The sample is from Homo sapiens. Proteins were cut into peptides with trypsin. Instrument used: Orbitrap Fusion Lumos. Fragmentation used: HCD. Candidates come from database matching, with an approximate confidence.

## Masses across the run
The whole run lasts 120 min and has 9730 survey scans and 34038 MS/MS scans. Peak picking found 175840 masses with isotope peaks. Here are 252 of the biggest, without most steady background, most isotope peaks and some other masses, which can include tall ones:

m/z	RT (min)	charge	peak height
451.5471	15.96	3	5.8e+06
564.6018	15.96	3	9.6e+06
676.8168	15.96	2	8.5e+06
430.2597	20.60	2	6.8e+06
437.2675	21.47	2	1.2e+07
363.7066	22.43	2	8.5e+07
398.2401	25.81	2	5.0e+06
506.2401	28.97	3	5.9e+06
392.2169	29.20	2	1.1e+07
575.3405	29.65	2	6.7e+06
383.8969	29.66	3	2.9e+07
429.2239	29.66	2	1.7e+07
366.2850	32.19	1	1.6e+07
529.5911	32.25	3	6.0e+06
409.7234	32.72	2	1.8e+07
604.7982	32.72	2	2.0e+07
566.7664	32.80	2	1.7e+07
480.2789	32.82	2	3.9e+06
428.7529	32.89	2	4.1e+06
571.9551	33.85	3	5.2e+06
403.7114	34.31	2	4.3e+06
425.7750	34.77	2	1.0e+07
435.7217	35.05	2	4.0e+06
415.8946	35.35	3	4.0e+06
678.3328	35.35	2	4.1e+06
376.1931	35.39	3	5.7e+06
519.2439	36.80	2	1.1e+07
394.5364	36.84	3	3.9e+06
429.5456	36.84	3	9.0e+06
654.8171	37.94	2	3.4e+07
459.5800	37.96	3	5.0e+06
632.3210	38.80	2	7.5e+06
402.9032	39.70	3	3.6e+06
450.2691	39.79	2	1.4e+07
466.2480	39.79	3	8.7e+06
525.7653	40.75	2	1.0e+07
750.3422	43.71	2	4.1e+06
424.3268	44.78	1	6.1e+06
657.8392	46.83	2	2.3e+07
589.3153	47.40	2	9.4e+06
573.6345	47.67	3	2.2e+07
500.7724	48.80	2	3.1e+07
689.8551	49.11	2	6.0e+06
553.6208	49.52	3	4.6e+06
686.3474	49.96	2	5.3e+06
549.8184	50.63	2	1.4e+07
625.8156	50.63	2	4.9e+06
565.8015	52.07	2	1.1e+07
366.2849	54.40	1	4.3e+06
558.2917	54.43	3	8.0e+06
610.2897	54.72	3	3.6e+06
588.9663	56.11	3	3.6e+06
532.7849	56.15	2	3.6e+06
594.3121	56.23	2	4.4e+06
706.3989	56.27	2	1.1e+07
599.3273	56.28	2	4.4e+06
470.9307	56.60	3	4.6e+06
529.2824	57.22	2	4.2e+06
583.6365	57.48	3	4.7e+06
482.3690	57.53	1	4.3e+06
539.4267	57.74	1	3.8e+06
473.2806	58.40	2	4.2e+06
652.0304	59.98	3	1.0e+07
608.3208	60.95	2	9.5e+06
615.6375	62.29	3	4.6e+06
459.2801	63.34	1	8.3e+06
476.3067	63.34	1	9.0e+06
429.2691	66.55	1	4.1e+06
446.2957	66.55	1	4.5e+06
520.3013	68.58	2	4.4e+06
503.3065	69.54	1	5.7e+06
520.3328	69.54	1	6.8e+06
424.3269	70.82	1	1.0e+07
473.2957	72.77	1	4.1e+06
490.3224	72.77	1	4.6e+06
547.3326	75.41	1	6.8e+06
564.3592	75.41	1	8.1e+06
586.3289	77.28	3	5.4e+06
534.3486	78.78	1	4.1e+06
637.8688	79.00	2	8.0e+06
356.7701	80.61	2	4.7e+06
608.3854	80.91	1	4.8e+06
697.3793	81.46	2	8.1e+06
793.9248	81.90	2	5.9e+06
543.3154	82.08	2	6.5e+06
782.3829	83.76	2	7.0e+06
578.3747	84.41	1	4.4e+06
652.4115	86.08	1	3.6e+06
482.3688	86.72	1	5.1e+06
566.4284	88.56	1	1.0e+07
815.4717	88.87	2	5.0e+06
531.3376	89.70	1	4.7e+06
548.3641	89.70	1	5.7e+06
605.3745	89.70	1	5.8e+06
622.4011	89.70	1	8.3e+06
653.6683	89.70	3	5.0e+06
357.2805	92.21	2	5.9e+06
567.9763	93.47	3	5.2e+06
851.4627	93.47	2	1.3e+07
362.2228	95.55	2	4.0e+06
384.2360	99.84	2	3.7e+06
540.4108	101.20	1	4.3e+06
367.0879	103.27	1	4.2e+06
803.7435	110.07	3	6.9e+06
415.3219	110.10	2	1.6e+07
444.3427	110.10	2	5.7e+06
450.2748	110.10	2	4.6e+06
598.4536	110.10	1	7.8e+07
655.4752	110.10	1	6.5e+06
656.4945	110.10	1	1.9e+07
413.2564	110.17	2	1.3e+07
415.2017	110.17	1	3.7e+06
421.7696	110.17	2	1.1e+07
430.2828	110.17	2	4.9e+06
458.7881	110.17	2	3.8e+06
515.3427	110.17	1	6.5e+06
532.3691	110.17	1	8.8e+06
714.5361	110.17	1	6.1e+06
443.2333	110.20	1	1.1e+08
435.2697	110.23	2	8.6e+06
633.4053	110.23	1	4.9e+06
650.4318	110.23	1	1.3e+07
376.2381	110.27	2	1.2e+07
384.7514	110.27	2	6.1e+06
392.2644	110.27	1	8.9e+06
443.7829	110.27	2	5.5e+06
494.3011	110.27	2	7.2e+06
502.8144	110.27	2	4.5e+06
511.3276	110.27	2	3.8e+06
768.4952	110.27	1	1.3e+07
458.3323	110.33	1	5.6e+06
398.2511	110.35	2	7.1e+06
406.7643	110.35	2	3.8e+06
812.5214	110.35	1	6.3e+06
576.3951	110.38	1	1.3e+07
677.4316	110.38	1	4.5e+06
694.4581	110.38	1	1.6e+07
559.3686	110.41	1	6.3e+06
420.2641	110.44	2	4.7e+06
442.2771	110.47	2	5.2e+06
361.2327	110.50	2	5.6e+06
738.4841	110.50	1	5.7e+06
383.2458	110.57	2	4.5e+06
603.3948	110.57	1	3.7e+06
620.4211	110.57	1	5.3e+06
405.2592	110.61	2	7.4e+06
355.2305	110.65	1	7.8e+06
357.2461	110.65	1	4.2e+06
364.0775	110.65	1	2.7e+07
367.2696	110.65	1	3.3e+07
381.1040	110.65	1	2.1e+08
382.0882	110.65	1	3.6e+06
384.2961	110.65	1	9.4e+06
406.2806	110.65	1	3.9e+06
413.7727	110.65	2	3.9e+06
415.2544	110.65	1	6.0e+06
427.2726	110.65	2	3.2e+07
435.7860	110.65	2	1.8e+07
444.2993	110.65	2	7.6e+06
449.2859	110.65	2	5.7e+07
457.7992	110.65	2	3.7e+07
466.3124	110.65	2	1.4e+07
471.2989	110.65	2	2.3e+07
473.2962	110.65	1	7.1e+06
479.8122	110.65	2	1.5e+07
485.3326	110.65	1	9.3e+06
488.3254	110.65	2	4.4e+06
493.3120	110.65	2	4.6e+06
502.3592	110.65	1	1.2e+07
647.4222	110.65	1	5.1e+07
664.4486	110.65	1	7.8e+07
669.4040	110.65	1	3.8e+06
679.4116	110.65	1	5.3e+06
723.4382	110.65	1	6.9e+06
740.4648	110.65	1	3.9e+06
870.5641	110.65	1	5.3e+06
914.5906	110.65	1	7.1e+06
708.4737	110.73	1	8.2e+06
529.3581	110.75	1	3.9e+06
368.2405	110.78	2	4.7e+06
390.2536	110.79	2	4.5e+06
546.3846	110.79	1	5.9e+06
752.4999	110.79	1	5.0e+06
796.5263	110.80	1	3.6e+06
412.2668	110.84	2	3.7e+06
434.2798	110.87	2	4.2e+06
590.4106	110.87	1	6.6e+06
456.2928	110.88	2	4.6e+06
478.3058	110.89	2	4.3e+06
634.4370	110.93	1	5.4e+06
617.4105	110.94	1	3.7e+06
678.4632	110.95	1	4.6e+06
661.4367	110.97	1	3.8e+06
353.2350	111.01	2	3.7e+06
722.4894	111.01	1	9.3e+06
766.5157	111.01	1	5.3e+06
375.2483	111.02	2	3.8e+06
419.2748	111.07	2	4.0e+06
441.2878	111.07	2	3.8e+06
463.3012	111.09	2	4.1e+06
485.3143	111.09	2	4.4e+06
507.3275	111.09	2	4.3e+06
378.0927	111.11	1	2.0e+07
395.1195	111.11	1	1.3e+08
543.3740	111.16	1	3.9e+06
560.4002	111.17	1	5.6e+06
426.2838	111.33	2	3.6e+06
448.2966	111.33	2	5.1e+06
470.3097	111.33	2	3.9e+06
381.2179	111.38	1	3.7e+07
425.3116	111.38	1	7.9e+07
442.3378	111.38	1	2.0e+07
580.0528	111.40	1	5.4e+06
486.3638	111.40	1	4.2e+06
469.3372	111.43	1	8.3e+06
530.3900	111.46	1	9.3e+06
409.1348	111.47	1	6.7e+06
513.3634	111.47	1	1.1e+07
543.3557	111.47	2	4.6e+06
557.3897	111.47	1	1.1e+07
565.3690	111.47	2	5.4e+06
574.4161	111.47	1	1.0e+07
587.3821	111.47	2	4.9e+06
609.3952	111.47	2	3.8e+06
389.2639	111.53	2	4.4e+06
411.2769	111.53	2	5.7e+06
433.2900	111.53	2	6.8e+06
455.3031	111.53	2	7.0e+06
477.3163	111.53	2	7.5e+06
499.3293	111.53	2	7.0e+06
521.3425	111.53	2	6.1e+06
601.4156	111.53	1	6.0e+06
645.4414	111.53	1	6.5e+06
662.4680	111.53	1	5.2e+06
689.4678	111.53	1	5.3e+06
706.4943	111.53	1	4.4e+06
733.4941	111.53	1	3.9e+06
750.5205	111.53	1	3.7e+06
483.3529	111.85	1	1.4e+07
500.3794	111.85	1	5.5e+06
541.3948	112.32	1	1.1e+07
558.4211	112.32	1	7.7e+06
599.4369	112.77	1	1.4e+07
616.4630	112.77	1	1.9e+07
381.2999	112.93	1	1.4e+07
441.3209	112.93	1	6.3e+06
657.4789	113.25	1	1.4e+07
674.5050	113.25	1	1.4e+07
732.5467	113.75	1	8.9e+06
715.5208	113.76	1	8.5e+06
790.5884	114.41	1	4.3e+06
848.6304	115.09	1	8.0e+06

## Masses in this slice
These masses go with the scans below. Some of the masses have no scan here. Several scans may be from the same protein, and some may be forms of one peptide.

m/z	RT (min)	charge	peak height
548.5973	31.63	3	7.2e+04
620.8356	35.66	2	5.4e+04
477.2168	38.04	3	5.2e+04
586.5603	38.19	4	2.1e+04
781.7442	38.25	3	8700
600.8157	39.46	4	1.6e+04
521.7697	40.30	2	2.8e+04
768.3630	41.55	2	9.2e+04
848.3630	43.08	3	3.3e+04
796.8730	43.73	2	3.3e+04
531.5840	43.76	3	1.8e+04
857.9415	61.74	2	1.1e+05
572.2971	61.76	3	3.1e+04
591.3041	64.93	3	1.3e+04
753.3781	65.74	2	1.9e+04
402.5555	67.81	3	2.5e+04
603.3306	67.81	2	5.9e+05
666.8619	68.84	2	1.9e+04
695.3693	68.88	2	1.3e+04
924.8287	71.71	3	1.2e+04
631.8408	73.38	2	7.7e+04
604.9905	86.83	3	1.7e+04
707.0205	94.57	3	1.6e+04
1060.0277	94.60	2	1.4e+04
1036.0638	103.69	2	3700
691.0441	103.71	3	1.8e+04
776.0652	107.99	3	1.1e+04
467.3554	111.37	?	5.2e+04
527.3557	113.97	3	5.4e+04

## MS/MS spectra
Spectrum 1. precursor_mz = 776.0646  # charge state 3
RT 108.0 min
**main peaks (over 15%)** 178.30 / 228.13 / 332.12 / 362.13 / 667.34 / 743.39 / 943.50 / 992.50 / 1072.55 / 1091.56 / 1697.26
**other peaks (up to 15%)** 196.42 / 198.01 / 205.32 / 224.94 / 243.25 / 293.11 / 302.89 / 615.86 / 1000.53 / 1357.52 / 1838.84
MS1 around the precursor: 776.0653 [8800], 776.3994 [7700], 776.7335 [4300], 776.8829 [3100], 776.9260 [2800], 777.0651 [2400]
Leading candidate: [Carbamidomethyl]-LGPGGLDPVEVYESLPEELQK (40%) / something else (60%)
Matched peaks: y6+ = 743.39, y8+ = 943.50, y9+ = 1072.55, b2+ = 228.13, b7+ = 667.34, b10+ = 992.50, b11+ = 1091.56, internal-YE = 293.11

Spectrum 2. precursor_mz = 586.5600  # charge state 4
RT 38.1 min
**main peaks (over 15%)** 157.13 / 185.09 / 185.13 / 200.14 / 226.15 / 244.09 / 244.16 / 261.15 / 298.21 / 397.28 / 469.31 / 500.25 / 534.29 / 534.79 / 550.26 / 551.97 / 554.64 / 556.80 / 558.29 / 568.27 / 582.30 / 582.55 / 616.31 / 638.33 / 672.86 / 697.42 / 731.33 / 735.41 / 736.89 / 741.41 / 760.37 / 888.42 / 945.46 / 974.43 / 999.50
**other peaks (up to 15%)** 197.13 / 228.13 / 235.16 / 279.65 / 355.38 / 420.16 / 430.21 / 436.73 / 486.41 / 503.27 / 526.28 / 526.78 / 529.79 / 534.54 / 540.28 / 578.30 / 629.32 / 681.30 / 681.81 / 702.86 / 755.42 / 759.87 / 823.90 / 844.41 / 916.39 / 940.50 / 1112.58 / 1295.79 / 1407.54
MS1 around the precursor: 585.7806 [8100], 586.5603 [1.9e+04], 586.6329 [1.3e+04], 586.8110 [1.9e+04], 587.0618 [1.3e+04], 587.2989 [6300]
Leading candidate: KKNEELEQLYQDQEVPKPK (99%)
Matched peaks: y2+ = 244.16, y4+ = 469.31, y4++ = 235.16, y6+ = 697.42, y8+ = 940.50, y9++ = 534.79, y10++ = 616.31, y11++ = 672.86, y12++ = 736.89, b5+ = 629.32, b8+ = 999.50, b8++ = 500.25, b9+ = 1112.58, b9++ = 556.80, b10++ = 638.33, b12++ = 759.87, b13++ = 823.90, b14++ = 888.42, y2-H2O+ = 226.15, y9-NH3++ = 526.28, precursor-NH3++++ = 582.30, y9-NH3++ isotope = 526.78, precursor-NH3++++ isotope = 582.55, b12++ isotope = 760.37

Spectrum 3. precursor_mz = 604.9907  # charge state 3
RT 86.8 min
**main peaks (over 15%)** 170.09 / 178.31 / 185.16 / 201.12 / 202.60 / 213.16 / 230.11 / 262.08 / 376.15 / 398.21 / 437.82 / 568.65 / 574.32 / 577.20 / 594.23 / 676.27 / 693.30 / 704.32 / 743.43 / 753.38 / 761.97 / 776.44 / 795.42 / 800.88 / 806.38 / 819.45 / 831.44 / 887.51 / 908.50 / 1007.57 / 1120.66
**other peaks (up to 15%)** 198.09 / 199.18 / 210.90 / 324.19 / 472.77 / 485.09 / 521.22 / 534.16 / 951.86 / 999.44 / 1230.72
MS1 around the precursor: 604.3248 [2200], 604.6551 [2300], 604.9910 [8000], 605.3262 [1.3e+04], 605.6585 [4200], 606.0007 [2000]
Leading candidate: [Carbamidomethyl]-GM[Oxidation]GGAFVLVLYDEIKK (25%) / [Carbamidomethyl]-GM[Oxidation]GGAFVLVLYDELKK (10%) / something else (65%)
Matched peaks, taking the likeliest candidate: y6+ = 795.42, y6++ = 398.21, y7+ = 908.50, y8+ = 1007.57, y9+ = 1120.66, y14++ = 776.44, b2+ = 262.08, b6+ = 594.23, b7+ = 693.30, b8+ = 806.38, b2-CH4SO+ = 198.09, internal-VL-CO = 185.16, internal-VL = 213.16, internal-LYDE = 521.22

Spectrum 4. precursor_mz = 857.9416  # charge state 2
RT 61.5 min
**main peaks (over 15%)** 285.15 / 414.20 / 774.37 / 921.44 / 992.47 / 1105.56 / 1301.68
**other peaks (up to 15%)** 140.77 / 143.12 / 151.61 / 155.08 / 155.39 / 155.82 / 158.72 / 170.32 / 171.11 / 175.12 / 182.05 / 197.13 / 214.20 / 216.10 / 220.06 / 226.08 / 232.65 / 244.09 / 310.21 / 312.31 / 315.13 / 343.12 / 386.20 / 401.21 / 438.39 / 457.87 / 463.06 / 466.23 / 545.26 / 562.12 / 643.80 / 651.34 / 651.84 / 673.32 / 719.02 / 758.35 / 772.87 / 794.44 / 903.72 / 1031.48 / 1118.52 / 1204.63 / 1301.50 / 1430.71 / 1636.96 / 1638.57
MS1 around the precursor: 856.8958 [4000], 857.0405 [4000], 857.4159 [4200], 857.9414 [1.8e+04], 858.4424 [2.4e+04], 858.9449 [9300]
Leading candidate: VANEPVLAFTQGSPER (99%)
Matched peaks: y1+ = 175.12, y3+ = 401.21, y5+ = 545.26, y6+ = 673.32, y7+ = 774.37, y8+ = 921.44, y9+ = 992.47, y10+ = 1105.56, y11+ = 1204.63, y12+ = 1301.68, y12++ = 651.34, y13+ = 1430.71, b2+ = 171.11, b3+ = 285.15, b4+ = 414.20, b8+ = 794.44, a2+ = 143.12, a4+ = 386.20, internal-PV = 197.13, internal-NE-CO = 216.10, internal-NE-H2O = 226.08, internal-NE = 244.09, internal-PVL = 310.21, internal-ANE = 315.13, y12++ isotope = 651.84

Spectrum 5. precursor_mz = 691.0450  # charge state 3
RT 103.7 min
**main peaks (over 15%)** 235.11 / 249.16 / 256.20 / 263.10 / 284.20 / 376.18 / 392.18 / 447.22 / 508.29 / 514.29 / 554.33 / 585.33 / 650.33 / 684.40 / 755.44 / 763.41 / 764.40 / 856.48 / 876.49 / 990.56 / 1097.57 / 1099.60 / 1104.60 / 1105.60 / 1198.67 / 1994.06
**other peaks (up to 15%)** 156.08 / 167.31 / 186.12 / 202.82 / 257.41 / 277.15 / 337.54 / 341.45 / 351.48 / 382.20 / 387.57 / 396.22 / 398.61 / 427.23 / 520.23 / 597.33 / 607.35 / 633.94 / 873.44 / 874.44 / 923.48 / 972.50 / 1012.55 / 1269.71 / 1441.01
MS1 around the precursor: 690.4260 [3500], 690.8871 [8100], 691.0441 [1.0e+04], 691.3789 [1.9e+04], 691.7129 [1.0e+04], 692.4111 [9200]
Leading candidate: DFLAGGVAAAVSK[Formyl]TAVAPIER (90%)
Matched peaks: y4+ = 514.29, y5+ = 585.33, y6+ = 684.40, y7+ = 755.44, y8+ = 856.48, y10+ = 1099.60, y11+ = 1198.67, y12+ = 1269.71, b2+ = 263.10, b3+ = 376.18, b4+ = 447.22, b10+ = 873.44, b11+ = 972.50, b14-NH3++ = 650.33, a2+ = 235.11

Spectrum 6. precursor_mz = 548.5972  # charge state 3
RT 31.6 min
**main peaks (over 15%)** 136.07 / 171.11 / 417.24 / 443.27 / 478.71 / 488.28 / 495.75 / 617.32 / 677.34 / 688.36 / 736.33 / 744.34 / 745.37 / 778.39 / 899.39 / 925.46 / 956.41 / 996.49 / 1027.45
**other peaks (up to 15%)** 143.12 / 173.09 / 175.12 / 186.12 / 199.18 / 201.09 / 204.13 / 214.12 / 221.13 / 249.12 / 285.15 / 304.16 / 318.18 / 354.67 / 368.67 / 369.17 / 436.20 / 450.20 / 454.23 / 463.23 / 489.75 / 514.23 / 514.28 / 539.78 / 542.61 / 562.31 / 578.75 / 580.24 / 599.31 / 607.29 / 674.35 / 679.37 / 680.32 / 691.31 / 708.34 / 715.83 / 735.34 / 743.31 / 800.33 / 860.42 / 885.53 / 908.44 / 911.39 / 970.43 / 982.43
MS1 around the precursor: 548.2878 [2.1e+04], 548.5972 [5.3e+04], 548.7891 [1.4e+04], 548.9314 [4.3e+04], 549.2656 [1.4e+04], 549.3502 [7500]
Leading candidate: GIQGYHGADGISGNP[Oxidation]GK (30%) / something else (70%)
Matched peaks: y2+ = 204.13, y7+ = 688.36, y8+ = 745.37, b2+ = 171.11, b9+ = 899.39, b9++ = 450.20, b10+ = 956.41, b10++ = 478.71, y2-H2O+ = 186.12, a2+ = 143.12, imm. Y = 136.07

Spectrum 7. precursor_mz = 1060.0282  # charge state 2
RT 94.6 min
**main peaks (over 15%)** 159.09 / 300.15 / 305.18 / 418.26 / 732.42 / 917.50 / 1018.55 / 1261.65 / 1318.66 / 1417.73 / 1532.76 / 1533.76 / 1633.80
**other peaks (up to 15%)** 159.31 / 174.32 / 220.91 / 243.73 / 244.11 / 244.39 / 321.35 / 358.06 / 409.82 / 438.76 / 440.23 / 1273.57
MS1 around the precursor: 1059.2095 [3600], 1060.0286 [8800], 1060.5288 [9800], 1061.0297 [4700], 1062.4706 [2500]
Leading candidate: EIGWTDVGGWTGQGGSILGTK (99%)
Matched peaks: y3+ = 305.18, y4+ = 418.26, y8+ = 732.42, y10+ = 917.50, y11+ = 1018.55, y13+ = 1261.65, y14+ = 1318.66, y15+ = 1417.73, y16+ = 1532.76, y17+ = 1633.80, b3+ = 300.15, internal-GW = 244.11, imm. W = 159.09, y16+ isotope = 1533.76

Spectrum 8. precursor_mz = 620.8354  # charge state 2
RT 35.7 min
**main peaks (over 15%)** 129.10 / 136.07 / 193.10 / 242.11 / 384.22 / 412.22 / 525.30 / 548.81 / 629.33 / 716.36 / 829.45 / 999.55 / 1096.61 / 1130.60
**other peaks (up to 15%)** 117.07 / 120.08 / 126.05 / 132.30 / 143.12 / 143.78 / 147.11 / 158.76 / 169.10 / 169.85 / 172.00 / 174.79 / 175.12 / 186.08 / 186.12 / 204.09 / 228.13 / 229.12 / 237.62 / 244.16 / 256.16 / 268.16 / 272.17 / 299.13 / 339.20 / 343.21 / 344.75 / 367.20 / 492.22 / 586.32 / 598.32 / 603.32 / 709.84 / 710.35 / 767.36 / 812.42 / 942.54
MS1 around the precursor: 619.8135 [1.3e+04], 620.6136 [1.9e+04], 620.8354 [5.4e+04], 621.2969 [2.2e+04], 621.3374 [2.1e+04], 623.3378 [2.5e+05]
Leading candidate: [Carbamidomethyl]-SPGIISQASAPR (80%) / something else (20%)
Matched peaks: y1+ = 175.12, y2+ = 272.17, y3+ = 343.21, y6+ = 629.33, y7+ = 716.36, y8+ = 829.45, y9+ = 942.54, y10+ = 999.55, y11+ = 1096.61, y11++ = 548.81, b2+ = 242.11, b3+ = 299.13, b4+ = 412.22, b5+ = 525.30, y8-NH3+ = 812.42, a1+ = 117.07, a4+ = 384.22, internal-AP = 169.10, internal-PGI = 268.16

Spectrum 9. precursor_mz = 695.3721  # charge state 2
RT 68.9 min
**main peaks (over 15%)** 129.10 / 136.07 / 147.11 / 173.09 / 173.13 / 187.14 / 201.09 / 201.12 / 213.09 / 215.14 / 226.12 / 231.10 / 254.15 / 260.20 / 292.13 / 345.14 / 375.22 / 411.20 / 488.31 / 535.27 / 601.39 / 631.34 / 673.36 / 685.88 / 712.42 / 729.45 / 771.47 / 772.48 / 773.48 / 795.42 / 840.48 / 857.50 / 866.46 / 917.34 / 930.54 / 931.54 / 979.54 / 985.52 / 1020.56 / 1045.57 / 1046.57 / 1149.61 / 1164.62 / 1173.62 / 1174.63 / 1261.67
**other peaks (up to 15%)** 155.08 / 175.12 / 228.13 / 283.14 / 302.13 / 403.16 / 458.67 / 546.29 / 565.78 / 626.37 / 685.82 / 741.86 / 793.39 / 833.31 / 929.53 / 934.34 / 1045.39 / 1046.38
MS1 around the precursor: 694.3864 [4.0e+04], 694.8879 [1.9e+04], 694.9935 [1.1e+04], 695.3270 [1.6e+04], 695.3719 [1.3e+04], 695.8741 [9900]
Leading candidate: [Carbamidomethyl]-APGQLALFSVSDK (85%) / something else (15%)
Matched peaks: y1+ = 147.11, y5+ = 535.27, y7+ = 795.42, y8+ = 866.46, y9+ = 979.54, y11+ = 1164.62, y12+ = 1261.67, y12++ = 631.34, b2+ = 226.12, b3+ = 283.14, b4+ = 411.20, y1-H2O+ = 129.10

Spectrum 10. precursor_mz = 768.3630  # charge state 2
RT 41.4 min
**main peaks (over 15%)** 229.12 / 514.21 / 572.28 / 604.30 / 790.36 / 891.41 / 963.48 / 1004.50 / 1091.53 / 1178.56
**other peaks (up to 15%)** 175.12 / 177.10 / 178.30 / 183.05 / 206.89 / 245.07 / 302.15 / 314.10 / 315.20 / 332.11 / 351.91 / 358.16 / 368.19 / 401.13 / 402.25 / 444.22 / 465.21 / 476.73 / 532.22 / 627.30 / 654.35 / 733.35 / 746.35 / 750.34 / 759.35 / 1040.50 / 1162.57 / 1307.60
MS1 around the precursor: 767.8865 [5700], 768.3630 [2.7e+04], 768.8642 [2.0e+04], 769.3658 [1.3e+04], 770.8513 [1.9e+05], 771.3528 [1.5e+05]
Leading candidate: IDESSLTGESDQVR (99%)
Matched peaks: y1+ = 175.12, y3+ = 402.25, y5+ = 604.30, y6+ = 733.35, y7+ = 790.36, y8+ = 891.41, y9+ = 1004.50, y10+ = 1091.53, y11+ = 1178.56, y12+ = 1307.60, b2+ = 229.12, b3+ = 358.16, b5+ = 532.22, b7+ = 746.35, b5-H2O+ = 514.21, b6-H2O+ = 627.30, precursor-H2O++ = 759.35, internal-DE = 245.07, internal-DES-H2O = 314.10, internal-DES = 332.11

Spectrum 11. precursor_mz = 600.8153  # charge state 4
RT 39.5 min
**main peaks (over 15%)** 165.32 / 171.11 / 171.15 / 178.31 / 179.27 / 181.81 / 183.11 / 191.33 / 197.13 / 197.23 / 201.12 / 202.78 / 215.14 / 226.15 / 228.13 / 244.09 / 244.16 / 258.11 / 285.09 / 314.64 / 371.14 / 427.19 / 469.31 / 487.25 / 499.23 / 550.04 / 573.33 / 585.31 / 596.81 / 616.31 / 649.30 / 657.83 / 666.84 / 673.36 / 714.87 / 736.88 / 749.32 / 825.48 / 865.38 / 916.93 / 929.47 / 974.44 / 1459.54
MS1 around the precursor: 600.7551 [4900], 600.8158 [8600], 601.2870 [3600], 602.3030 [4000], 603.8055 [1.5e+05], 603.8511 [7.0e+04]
Leading candidate: not identified

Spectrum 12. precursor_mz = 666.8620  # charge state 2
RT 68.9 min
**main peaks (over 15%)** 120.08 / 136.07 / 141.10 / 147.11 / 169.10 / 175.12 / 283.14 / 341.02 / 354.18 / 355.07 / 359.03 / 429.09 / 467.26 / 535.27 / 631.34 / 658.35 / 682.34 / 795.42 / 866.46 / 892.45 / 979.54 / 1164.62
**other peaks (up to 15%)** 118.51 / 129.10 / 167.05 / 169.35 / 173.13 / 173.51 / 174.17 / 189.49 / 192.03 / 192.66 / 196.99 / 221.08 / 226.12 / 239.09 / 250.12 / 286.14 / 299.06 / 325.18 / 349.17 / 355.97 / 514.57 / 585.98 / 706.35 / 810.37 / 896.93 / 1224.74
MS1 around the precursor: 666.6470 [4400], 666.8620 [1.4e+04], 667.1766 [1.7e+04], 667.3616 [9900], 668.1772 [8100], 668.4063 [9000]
Compared with scan 9, this peptide measures about 57.02 Da lighter. Shared peaks include scan 9's y1+, y5+, y7+, y8+, y9+, y11+ and y12++. Shifted by that mass: scan 9's b2+ to 169.10, b3+ to 226.12, b4+ to 354.18.
Leading candidate: APGQLALFSVSDK (99%)
Matched peaks: y1+ = 147.11, y3+ = 349.17, y5+ = 535.27, y6+ = 682.34, y7+ = 795.42, y8+ = 866.46, y9+ = 979.54, y11+ = 1164.62, y12++ = 631.34, b2+ = 169.10, b3+ = 226.12, b4+ = 354.18, b5+ = 467.26, y1-H2O+ = 129.10, a2+ = 141.10, precursor-NH3++ = 658.35, internal-PGQ = 283.14, imm. F = 120.08

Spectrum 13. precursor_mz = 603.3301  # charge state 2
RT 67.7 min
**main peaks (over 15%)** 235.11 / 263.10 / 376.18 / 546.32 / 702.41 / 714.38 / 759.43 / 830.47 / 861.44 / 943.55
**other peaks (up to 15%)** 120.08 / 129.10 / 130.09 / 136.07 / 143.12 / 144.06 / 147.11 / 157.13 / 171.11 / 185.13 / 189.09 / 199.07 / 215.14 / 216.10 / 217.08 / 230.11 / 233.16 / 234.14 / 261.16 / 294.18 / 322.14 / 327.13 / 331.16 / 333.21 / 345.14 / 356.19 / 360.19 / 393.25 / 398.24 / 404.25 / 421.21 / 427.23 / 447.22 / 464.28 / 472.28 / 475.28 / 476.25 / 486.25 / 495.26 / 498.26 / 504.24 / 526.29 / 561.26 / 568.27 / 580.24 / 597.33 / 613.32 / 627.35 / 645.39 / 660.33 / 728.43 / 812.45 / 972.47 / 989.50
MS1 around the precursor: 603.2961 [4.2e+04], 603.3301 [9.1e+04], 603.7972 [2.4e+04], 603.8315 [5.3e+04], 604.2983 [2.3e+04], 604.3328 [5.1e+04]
Compared with scan 5, the neutral mass is about 865.47 Da lighter. Recurring here: that scan's b2+, b3+ and b4+. Shifted by that mass: that scan's y11+ to 333.21 (y3+ here), y12+ to 404.25 (y4+ here).
Leading candidate: DFLAGGVAAAVSK (99%)
Matched peaks: y1+ = 147.11, y2+ = 234.14, y3+ = 333.21, y4+ = 404.25, y5+ = 475.28, y6+ = 546.32, y7+ = 645.39, y8+ = 702.41, y9+ = 759.43, y10+ = 830.47, y11+ = 943.55, y11++ = 472.28, b2+ = 263.10, b3+ = 376.18, b4+ = 447.22, b5+ = 504.24, b6+ = 561.26, b7+ = 660.33, y1-H2O+ = 129.10, y1-NH3+ = 130.09, y10-H2O+ = 812.45, a2+ = 235.11, a5+ = 476.25, internal-VA-CO = 143.12, internal-LA-CO = 157.13, internal-VA = 171.11, internal-LA = 185.13, internal-FL-CO = 233.16, internal-FL = 261.16, imm. F = 120.08
Probable second peptide in the scan: DTQFSYAVFK, 2+, precursor 603.30. Ions: b2+ = 217.08, y2+ = 294.18, b3+ = 345.14, y3+ = 393.25, y4+ = 464.28, y5+ = 627.35, y6+ = 714.38, y7+ = 861.44, y8+ = 989.50

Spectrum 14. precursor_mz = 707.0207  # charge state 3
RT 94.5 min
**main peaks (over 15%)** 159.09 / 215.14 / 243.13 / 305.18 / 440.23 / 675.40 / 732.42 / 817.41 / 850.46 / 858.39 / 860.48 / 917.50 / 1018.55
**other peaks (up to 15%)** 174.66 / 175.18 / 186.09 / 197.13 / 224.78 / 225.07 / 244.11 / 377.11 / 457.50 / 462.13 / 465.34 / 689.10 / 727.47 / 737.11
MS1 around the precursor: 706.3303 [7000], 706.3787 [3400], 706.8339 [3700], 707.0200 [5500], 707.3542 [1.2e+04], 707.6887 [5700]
The same neutral mass as scan 7, in a different charge state and at about the same time. The peaks in common include that scan's y3+, y8+, y10+ and y11+.
Leading candidate: EIGWTDVGGWTGQGGSILGTK (90%)
Matched peaks: y3+ = 305.18, y7+ = 675.40, y8+ = 732.42, y9+ = 860.48, y10+ = 917.50, y11+ = 1018.55, y17++ = 817.41, b2+ = 243.13, b8+ = 858.39, a2+ = 215.14, internal-GQ = 186.09, internal-GW = 244.11, imm. W = 159.09

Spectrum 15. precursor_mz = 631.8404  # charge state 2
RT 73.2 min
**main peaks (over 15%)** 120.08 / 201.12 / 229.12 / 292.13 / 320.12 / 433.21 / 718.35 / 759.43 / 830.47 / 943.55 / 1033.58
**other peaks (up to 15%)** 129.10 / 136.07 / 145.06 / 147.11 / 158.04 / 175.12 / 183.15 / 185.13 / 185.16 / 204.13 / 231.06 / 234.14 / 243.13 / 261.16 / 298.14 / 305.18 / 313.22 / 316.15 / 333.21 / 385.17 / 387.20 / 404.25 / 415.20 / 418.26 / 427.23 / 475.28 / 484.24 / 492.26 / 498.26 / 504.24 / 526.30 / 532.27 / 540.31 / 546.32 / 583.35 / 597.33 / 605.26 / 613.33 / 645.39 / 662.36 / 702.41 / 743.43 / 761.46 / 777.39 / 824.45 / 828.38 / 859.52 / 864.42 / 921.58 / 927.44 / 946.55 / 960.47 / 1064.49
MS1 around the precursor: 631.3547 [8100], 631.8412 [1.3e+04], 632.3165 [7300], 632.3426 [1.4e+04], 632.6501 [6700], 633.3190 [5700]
Leading candidate: [Carbamidomethyl]-DFLAGGVAAAVSK (45%) / D[Carbamidomethyl]FLAGGVAAAVSK (20%) / something else (35%)
Matched peaks, taking the likeliest candidate: y1+ = 147.11, y2+ = 234.14, y3+ = 333.21, y4+ = 404.25, y5+ = 475.28, y6+ = 546.32, y7+ = 645.39, y8+ = 702.41, y9+ = 759.43, y10+ = 830.47, y11+ = 943.55, b2+ = 320.12, b3+ = 433.21, b4+ = 504.24, y1-H2O+ = 129.10, b3-H2O+ = 415.20, a1+ = 145.06, a2+ = 292.13, internal-LA = 185.13, internal-FL = 261.16, imm. F = 120.08

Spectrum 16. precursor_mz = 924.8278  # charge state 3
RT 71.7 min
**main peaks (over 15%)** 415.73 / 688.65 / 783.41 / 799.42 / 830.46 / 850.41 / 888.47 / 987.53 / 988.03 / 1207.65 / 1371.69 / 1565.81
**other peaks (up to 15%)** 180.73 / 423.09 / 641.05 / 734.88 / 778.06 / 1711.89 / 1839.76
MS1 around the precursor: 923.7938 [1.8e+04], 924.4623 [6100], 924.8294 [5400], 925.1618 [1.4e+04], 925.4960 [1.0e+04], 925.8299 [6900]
Leading candidate: LLEGSLGEPTPLPPPTSQQPPVGAPHR (60%) / something else (40%)
Matched peaks: y8+ = 830.46, y8++ = 415.73, y13+ = 1371.69, y14++ = 734.88, y15+ = 1565.81, y15++ = 783.41, y17++ = 888.47, y19++ = 987.53, b8+ = 799.42, b12+ = 1207.65, y19++ isotope = 988.03

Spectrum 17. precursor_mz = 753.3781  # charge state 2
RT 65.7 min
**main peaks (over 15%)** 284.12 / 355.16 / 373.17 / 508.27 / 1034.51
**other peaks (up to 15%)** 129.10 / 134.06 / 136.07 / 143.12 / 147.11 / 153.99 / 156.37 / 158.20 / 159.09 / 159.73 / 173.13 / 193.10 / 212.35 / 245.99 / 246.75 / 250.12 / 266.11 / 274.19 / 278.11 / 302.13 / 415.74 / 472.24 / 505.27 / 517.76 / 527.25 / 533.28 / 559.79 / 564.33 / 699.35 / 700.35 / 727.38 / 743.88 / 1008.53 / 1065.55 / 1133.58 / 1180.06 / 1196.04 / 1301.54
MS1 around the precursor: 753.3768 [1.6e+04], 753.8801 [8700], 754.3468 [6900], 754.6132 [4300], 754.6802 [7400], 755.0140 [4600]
Leading candidate: [Acetyl]-ATSAVPSDNLPTYK (90%)
Matched peaks: y1+ = 147.11, y4+ = 508.27, y9+ = 1034.51, y9++ = 517.76, y10+ = 1133.58, b3+ = 302.13, b4+ = 373.17, b5+ = 472.24, y1-H2O+ = 129.10, b3-H2O+ = 284.12, b4-H2O+ = 355.16, internal-PSDNL = 527.25, imm. Y = 136.07

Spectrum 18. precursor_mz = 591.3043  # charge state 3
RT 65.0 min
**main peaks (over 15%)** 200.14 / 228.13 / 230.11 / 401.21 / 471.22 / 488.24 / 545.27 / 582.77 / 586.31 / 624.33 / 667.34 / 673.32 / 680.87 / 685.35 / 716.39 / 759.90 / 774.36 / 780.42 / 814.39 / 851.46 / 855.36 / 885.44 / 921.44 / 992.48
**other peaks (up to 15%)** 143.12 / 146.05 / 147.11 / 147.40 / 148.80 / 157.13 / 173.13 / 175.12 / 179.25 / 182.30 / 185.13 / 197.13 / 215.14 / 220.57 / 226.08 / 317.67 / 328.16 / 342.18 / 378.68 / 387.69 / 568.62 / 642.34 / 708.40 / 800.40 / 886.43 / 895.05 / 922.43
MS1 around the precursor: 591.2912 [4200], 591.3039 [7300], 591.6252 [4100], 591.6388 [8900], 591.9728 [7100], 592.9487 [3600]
Relative to scan 4, the neutral mass is about 57.02 Da heavier. Recurring here: that scan's y1+, y3+, y5+, y6+, y7+, y8+ and y9+. Moved by the same mass: that scan's b2+ to 228.13, b3+ to 342.18, b4+ to 471.22, b8+ to 851.46.
Leading candidate: [Carbamidomethyl]-VANEPVLAFTQGSPER (70%) / something else (30%)
Matched peaks: y1+ = 175.12, y3+ = 401.21, y4+ = 488.24, y5+ = 545.27, y6+ = 673.32, y7+ = 774.36, y7++ = 387.69, y8+ = 921.44, y9+ = 992.48, b2+ = 228.13, b3+ = 342.18, b4+ = 471.22, b6+ = 667.34, b7+ = 780.42, b8+ = 851.46, y6-H2O++ = 328.16, y7-H2O++ = 378.68, y12-H2O++ = 642.34, a2+ = 200.14, internal-LA-CO = 157.13, internal-LA = 185.13, internal-PV = 197.13, internal-TQ = 230.11

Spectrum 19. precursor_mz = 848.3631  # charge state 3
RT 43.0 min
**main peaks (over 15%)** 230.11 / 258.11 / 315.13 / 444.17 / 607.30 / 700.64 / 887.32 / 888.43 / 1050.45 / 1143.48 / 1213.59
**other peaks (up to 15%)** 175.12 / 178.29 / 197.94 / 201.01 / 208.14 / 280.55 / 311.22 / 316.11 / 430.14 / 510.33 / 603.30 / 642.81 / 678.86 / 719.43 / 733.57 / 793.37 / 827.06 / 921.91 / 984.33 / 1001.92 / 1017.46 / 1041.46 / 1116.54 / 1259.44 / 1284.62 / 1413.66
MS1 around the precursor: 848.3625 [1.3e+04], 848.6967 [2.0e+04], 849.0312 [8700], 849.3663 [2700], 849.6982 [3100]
Leading candidate: [Carbamidomethyl]-AEGEPC[Carbamidomethyl]GDEGAEAPVEGDIHYQR (70%) / something else (30%)
Matched peaks: y1+ = 175.12, y4+ = 603.30, y7+ = 888.43, y8+ = 1017.46, y9+ = 1116.54, y10+ = 1213.59, y10++ = 607.30, y11+ = 1284.62, y11++ = 642.81, y12+ = 1413.66, y17++ = 921.91, y18++ = 1001.92, y19++ = 1050.45, y21++ = 1143.48, b2+ = 258.11, b3+ = 315.13, b4+ = 444.17, b12+ = 1259.44, b9-H2O+ = 984.33, a2+ = 230.11, internal-EGE = 316.11, internal-PC[Carbamidomethyl]GD = 430.14

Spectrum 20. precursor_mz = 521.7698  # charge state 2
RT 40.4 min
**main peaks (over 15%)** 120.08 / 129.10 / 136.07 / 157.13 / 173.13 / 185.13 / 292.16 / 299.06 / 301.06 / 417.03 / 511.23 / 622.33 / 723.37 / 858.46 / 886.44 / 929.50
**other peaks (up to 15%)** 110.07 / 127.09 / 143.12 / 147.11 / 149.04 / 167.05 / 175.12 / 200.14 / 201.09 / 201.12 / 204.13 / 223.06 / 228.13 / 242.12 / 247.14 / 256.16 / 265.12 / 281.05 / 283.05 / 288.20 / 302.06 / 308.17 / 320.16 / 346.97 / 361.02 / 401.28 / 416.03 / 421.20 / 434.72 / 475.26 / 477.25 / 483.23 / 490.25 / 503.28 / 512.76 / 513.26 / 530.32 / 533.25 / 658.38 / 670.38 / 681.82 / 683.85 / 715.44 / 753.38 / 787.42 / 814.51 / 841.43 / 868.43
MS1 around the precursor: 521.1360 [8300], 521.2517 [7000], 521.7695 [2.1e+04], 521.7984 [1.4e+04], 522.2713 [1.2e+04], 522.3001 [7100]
Leading candidate: [Carbamidomethyl]-VYTFNSVR (85%) / something else (15%)
Matched peaks: y1+ = 175.12, y4+ = 475.26, y5+ = 622.33, y6+ = 723.37, y7+ = 886.44, b2+ = 320.16, b3+ = 421.20, y7-H2O++ = 434.72, a1+ = 129.10, a2+ = 292.16, precursor-H2O++ = 512.76, internal-YT = 265.12, imm. F = 120.08, imm. Y = 136.07, precursor-H2O++ isotope = 513.26

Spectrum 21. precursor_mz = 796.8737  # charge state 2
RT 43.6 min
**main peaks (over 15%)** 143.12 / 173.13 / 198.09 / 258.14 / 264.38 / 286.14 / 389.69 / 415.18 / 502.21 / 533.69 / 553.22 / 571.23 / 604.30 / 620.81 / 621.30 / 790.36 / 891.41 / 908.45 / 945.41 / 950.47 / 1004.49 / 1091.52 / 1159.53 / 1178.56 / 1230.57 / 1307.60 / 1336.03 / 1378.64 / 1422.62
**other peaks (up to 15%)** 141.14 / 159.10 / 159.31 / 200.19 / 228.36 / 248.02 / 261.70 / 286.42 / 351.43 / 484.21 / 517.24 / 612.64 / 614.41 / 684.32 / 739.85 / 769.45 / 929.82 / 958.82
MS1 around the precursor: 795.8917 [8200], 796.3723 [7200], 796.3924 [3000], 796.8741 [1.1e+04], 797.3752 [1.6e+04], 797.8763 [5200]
Relative to scan 10, this peptide measures about 57.02 Da heavier. Recurring here: that scan's y5+, y7+, y8+, y9+, y10+, y11+ and y12+. Shifted by that mass: scan 10's b2+ to 286.14, b3+ to 415.18.
Leading candidate: [Carbamidomethyl]-IDESSLTGESDQVR (85%) / something else (15%)
Matched peaks: y5+ = 604.30, y7+ = 790.36, y8+ = 891.41, y9+ = 1004.49, y10+ = 1091.52, y11+ = 1178.56, y12+ = 1307.60, y13+ = 1422.62, b2+ = 286.14, b3+ = 415.18, b4+ = 502.21, b5-H2O+ = 571.23, b6-H2O+ = 684.32, a1+ = 143.12, a2+ = 258.14

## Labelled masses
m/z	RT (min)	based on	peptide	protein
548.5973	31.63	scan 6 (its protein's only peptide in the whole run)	GIQGYHGADGISGNP[Oxidation]GK (only a guess)	COL24A1, if the peptide is right (rests on one peptide)
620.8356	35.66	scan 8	[Carbamidomethyl]-SPGIISQASAPR (uncertain)	DMTN, if the peptide is right
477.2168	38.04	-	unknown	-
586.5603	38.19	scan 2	KKNEELEQLYQDQEVPKPK	PNPO
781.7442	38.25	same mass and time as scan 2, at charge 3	KKNEELEQLYQDQEVPKPK	PNPO
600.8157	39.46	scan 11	unknown	-
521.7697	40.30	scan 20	[Carbamidomethyl]-VYTFNSVR	ATP2B2 (or a close relative)
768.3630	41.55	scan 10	IDESSLTGESDQVR	ATP2B2
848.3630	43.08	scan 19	[Carbamidomethyl]-AEGEPC[Carbamidomethyl]GDEGAEAPVEGDIHYQR (uncertain)	SLC32A1, if the peptide is right
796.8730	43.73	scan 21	[Carbamidomethyl]-IDESSLTGESDQVR	ATP2B2
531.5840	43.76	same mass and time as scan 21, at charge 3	[Carbamidomethyl]-IDESSLTGESDQVR	ATP2B2
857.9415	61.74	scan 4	VANEPVLAFTQGSPER	ALDH4A1
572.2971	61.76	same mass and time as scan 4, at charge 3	VANEPVLAFTQGSPER	ALDH4A1
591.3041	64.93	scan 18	[Carbamidomethyl]-VANEPVLAFTQGSPER (uncertain)	ALDH4A1, if the peptide is right
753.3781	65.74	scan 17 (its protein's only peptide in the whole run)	[Acetyl]-ATSAVPSDNLPTYK	MRAS (rests on one peptide)
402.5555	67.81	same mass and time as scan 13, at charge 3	DFLAGGVAAAVSK	SLC25A4
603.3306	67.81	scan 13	DFLAGGVAAAVSK	SLC25A4
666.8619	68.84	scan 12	APGQLALFSVSDK	ATIC
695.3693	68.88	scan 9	[Carbamidomethyl]-APGQLALFSVSDK	ATIC
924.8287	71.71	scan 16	LLEGSLGEPTPLPPPTSQQPPVGAPHR (uncertain)	BSN, if the peptide is right
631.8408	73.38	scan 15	[Carbamidomethyl]-DFLAGGVAAAVSK (only a guess)	SLC25A4, if the peptide is right
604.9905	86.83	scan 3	[Carbamidomethyl]-GM[Oxidation]GGAFVLVLYDEIKK (only a guess)	SLC25A4 (or a close relative), if the peptide is right
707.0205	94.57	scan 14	EIGWTDVGGWTGQGGSILGTK	PFKP
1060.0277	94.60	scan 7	EIGWTDVGGWTGQGGSILGTK	PFKP
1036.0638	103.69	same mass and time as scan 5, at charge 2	DFLAGGVAAAVSK[Formyl]TAVAPIER	SLC25A4
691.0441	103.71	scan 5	DFLAGGVAAAVSK[Formyl]TAVAPIER	SLC25A4
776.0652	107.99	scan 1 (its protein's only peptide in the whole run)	[Carbamidomethyl]-LGPGGLDPVEVYESLPEELQK (only a guess)	CDC37, if the peptide is right (rests on one peptide)
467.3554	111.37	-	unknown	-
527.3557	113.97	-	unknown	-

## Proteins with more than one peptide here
- Scans 5 and 13: 2 peptides of ADP/ATP translocase 1 (SLC25A4, P12235). These scans cover residues 11-31 of its 298 residues. Scans 3 and 15 may belong here too.
- Scans 10, 20 and 21: 2 peptides of Plasma membrane calcium-transporting ATPase 2 (ATP2B2, Q01814). These scans cover residues 236-249 and 599-606 of its 1243 residues. 1 of the peptides could also come from a close relative.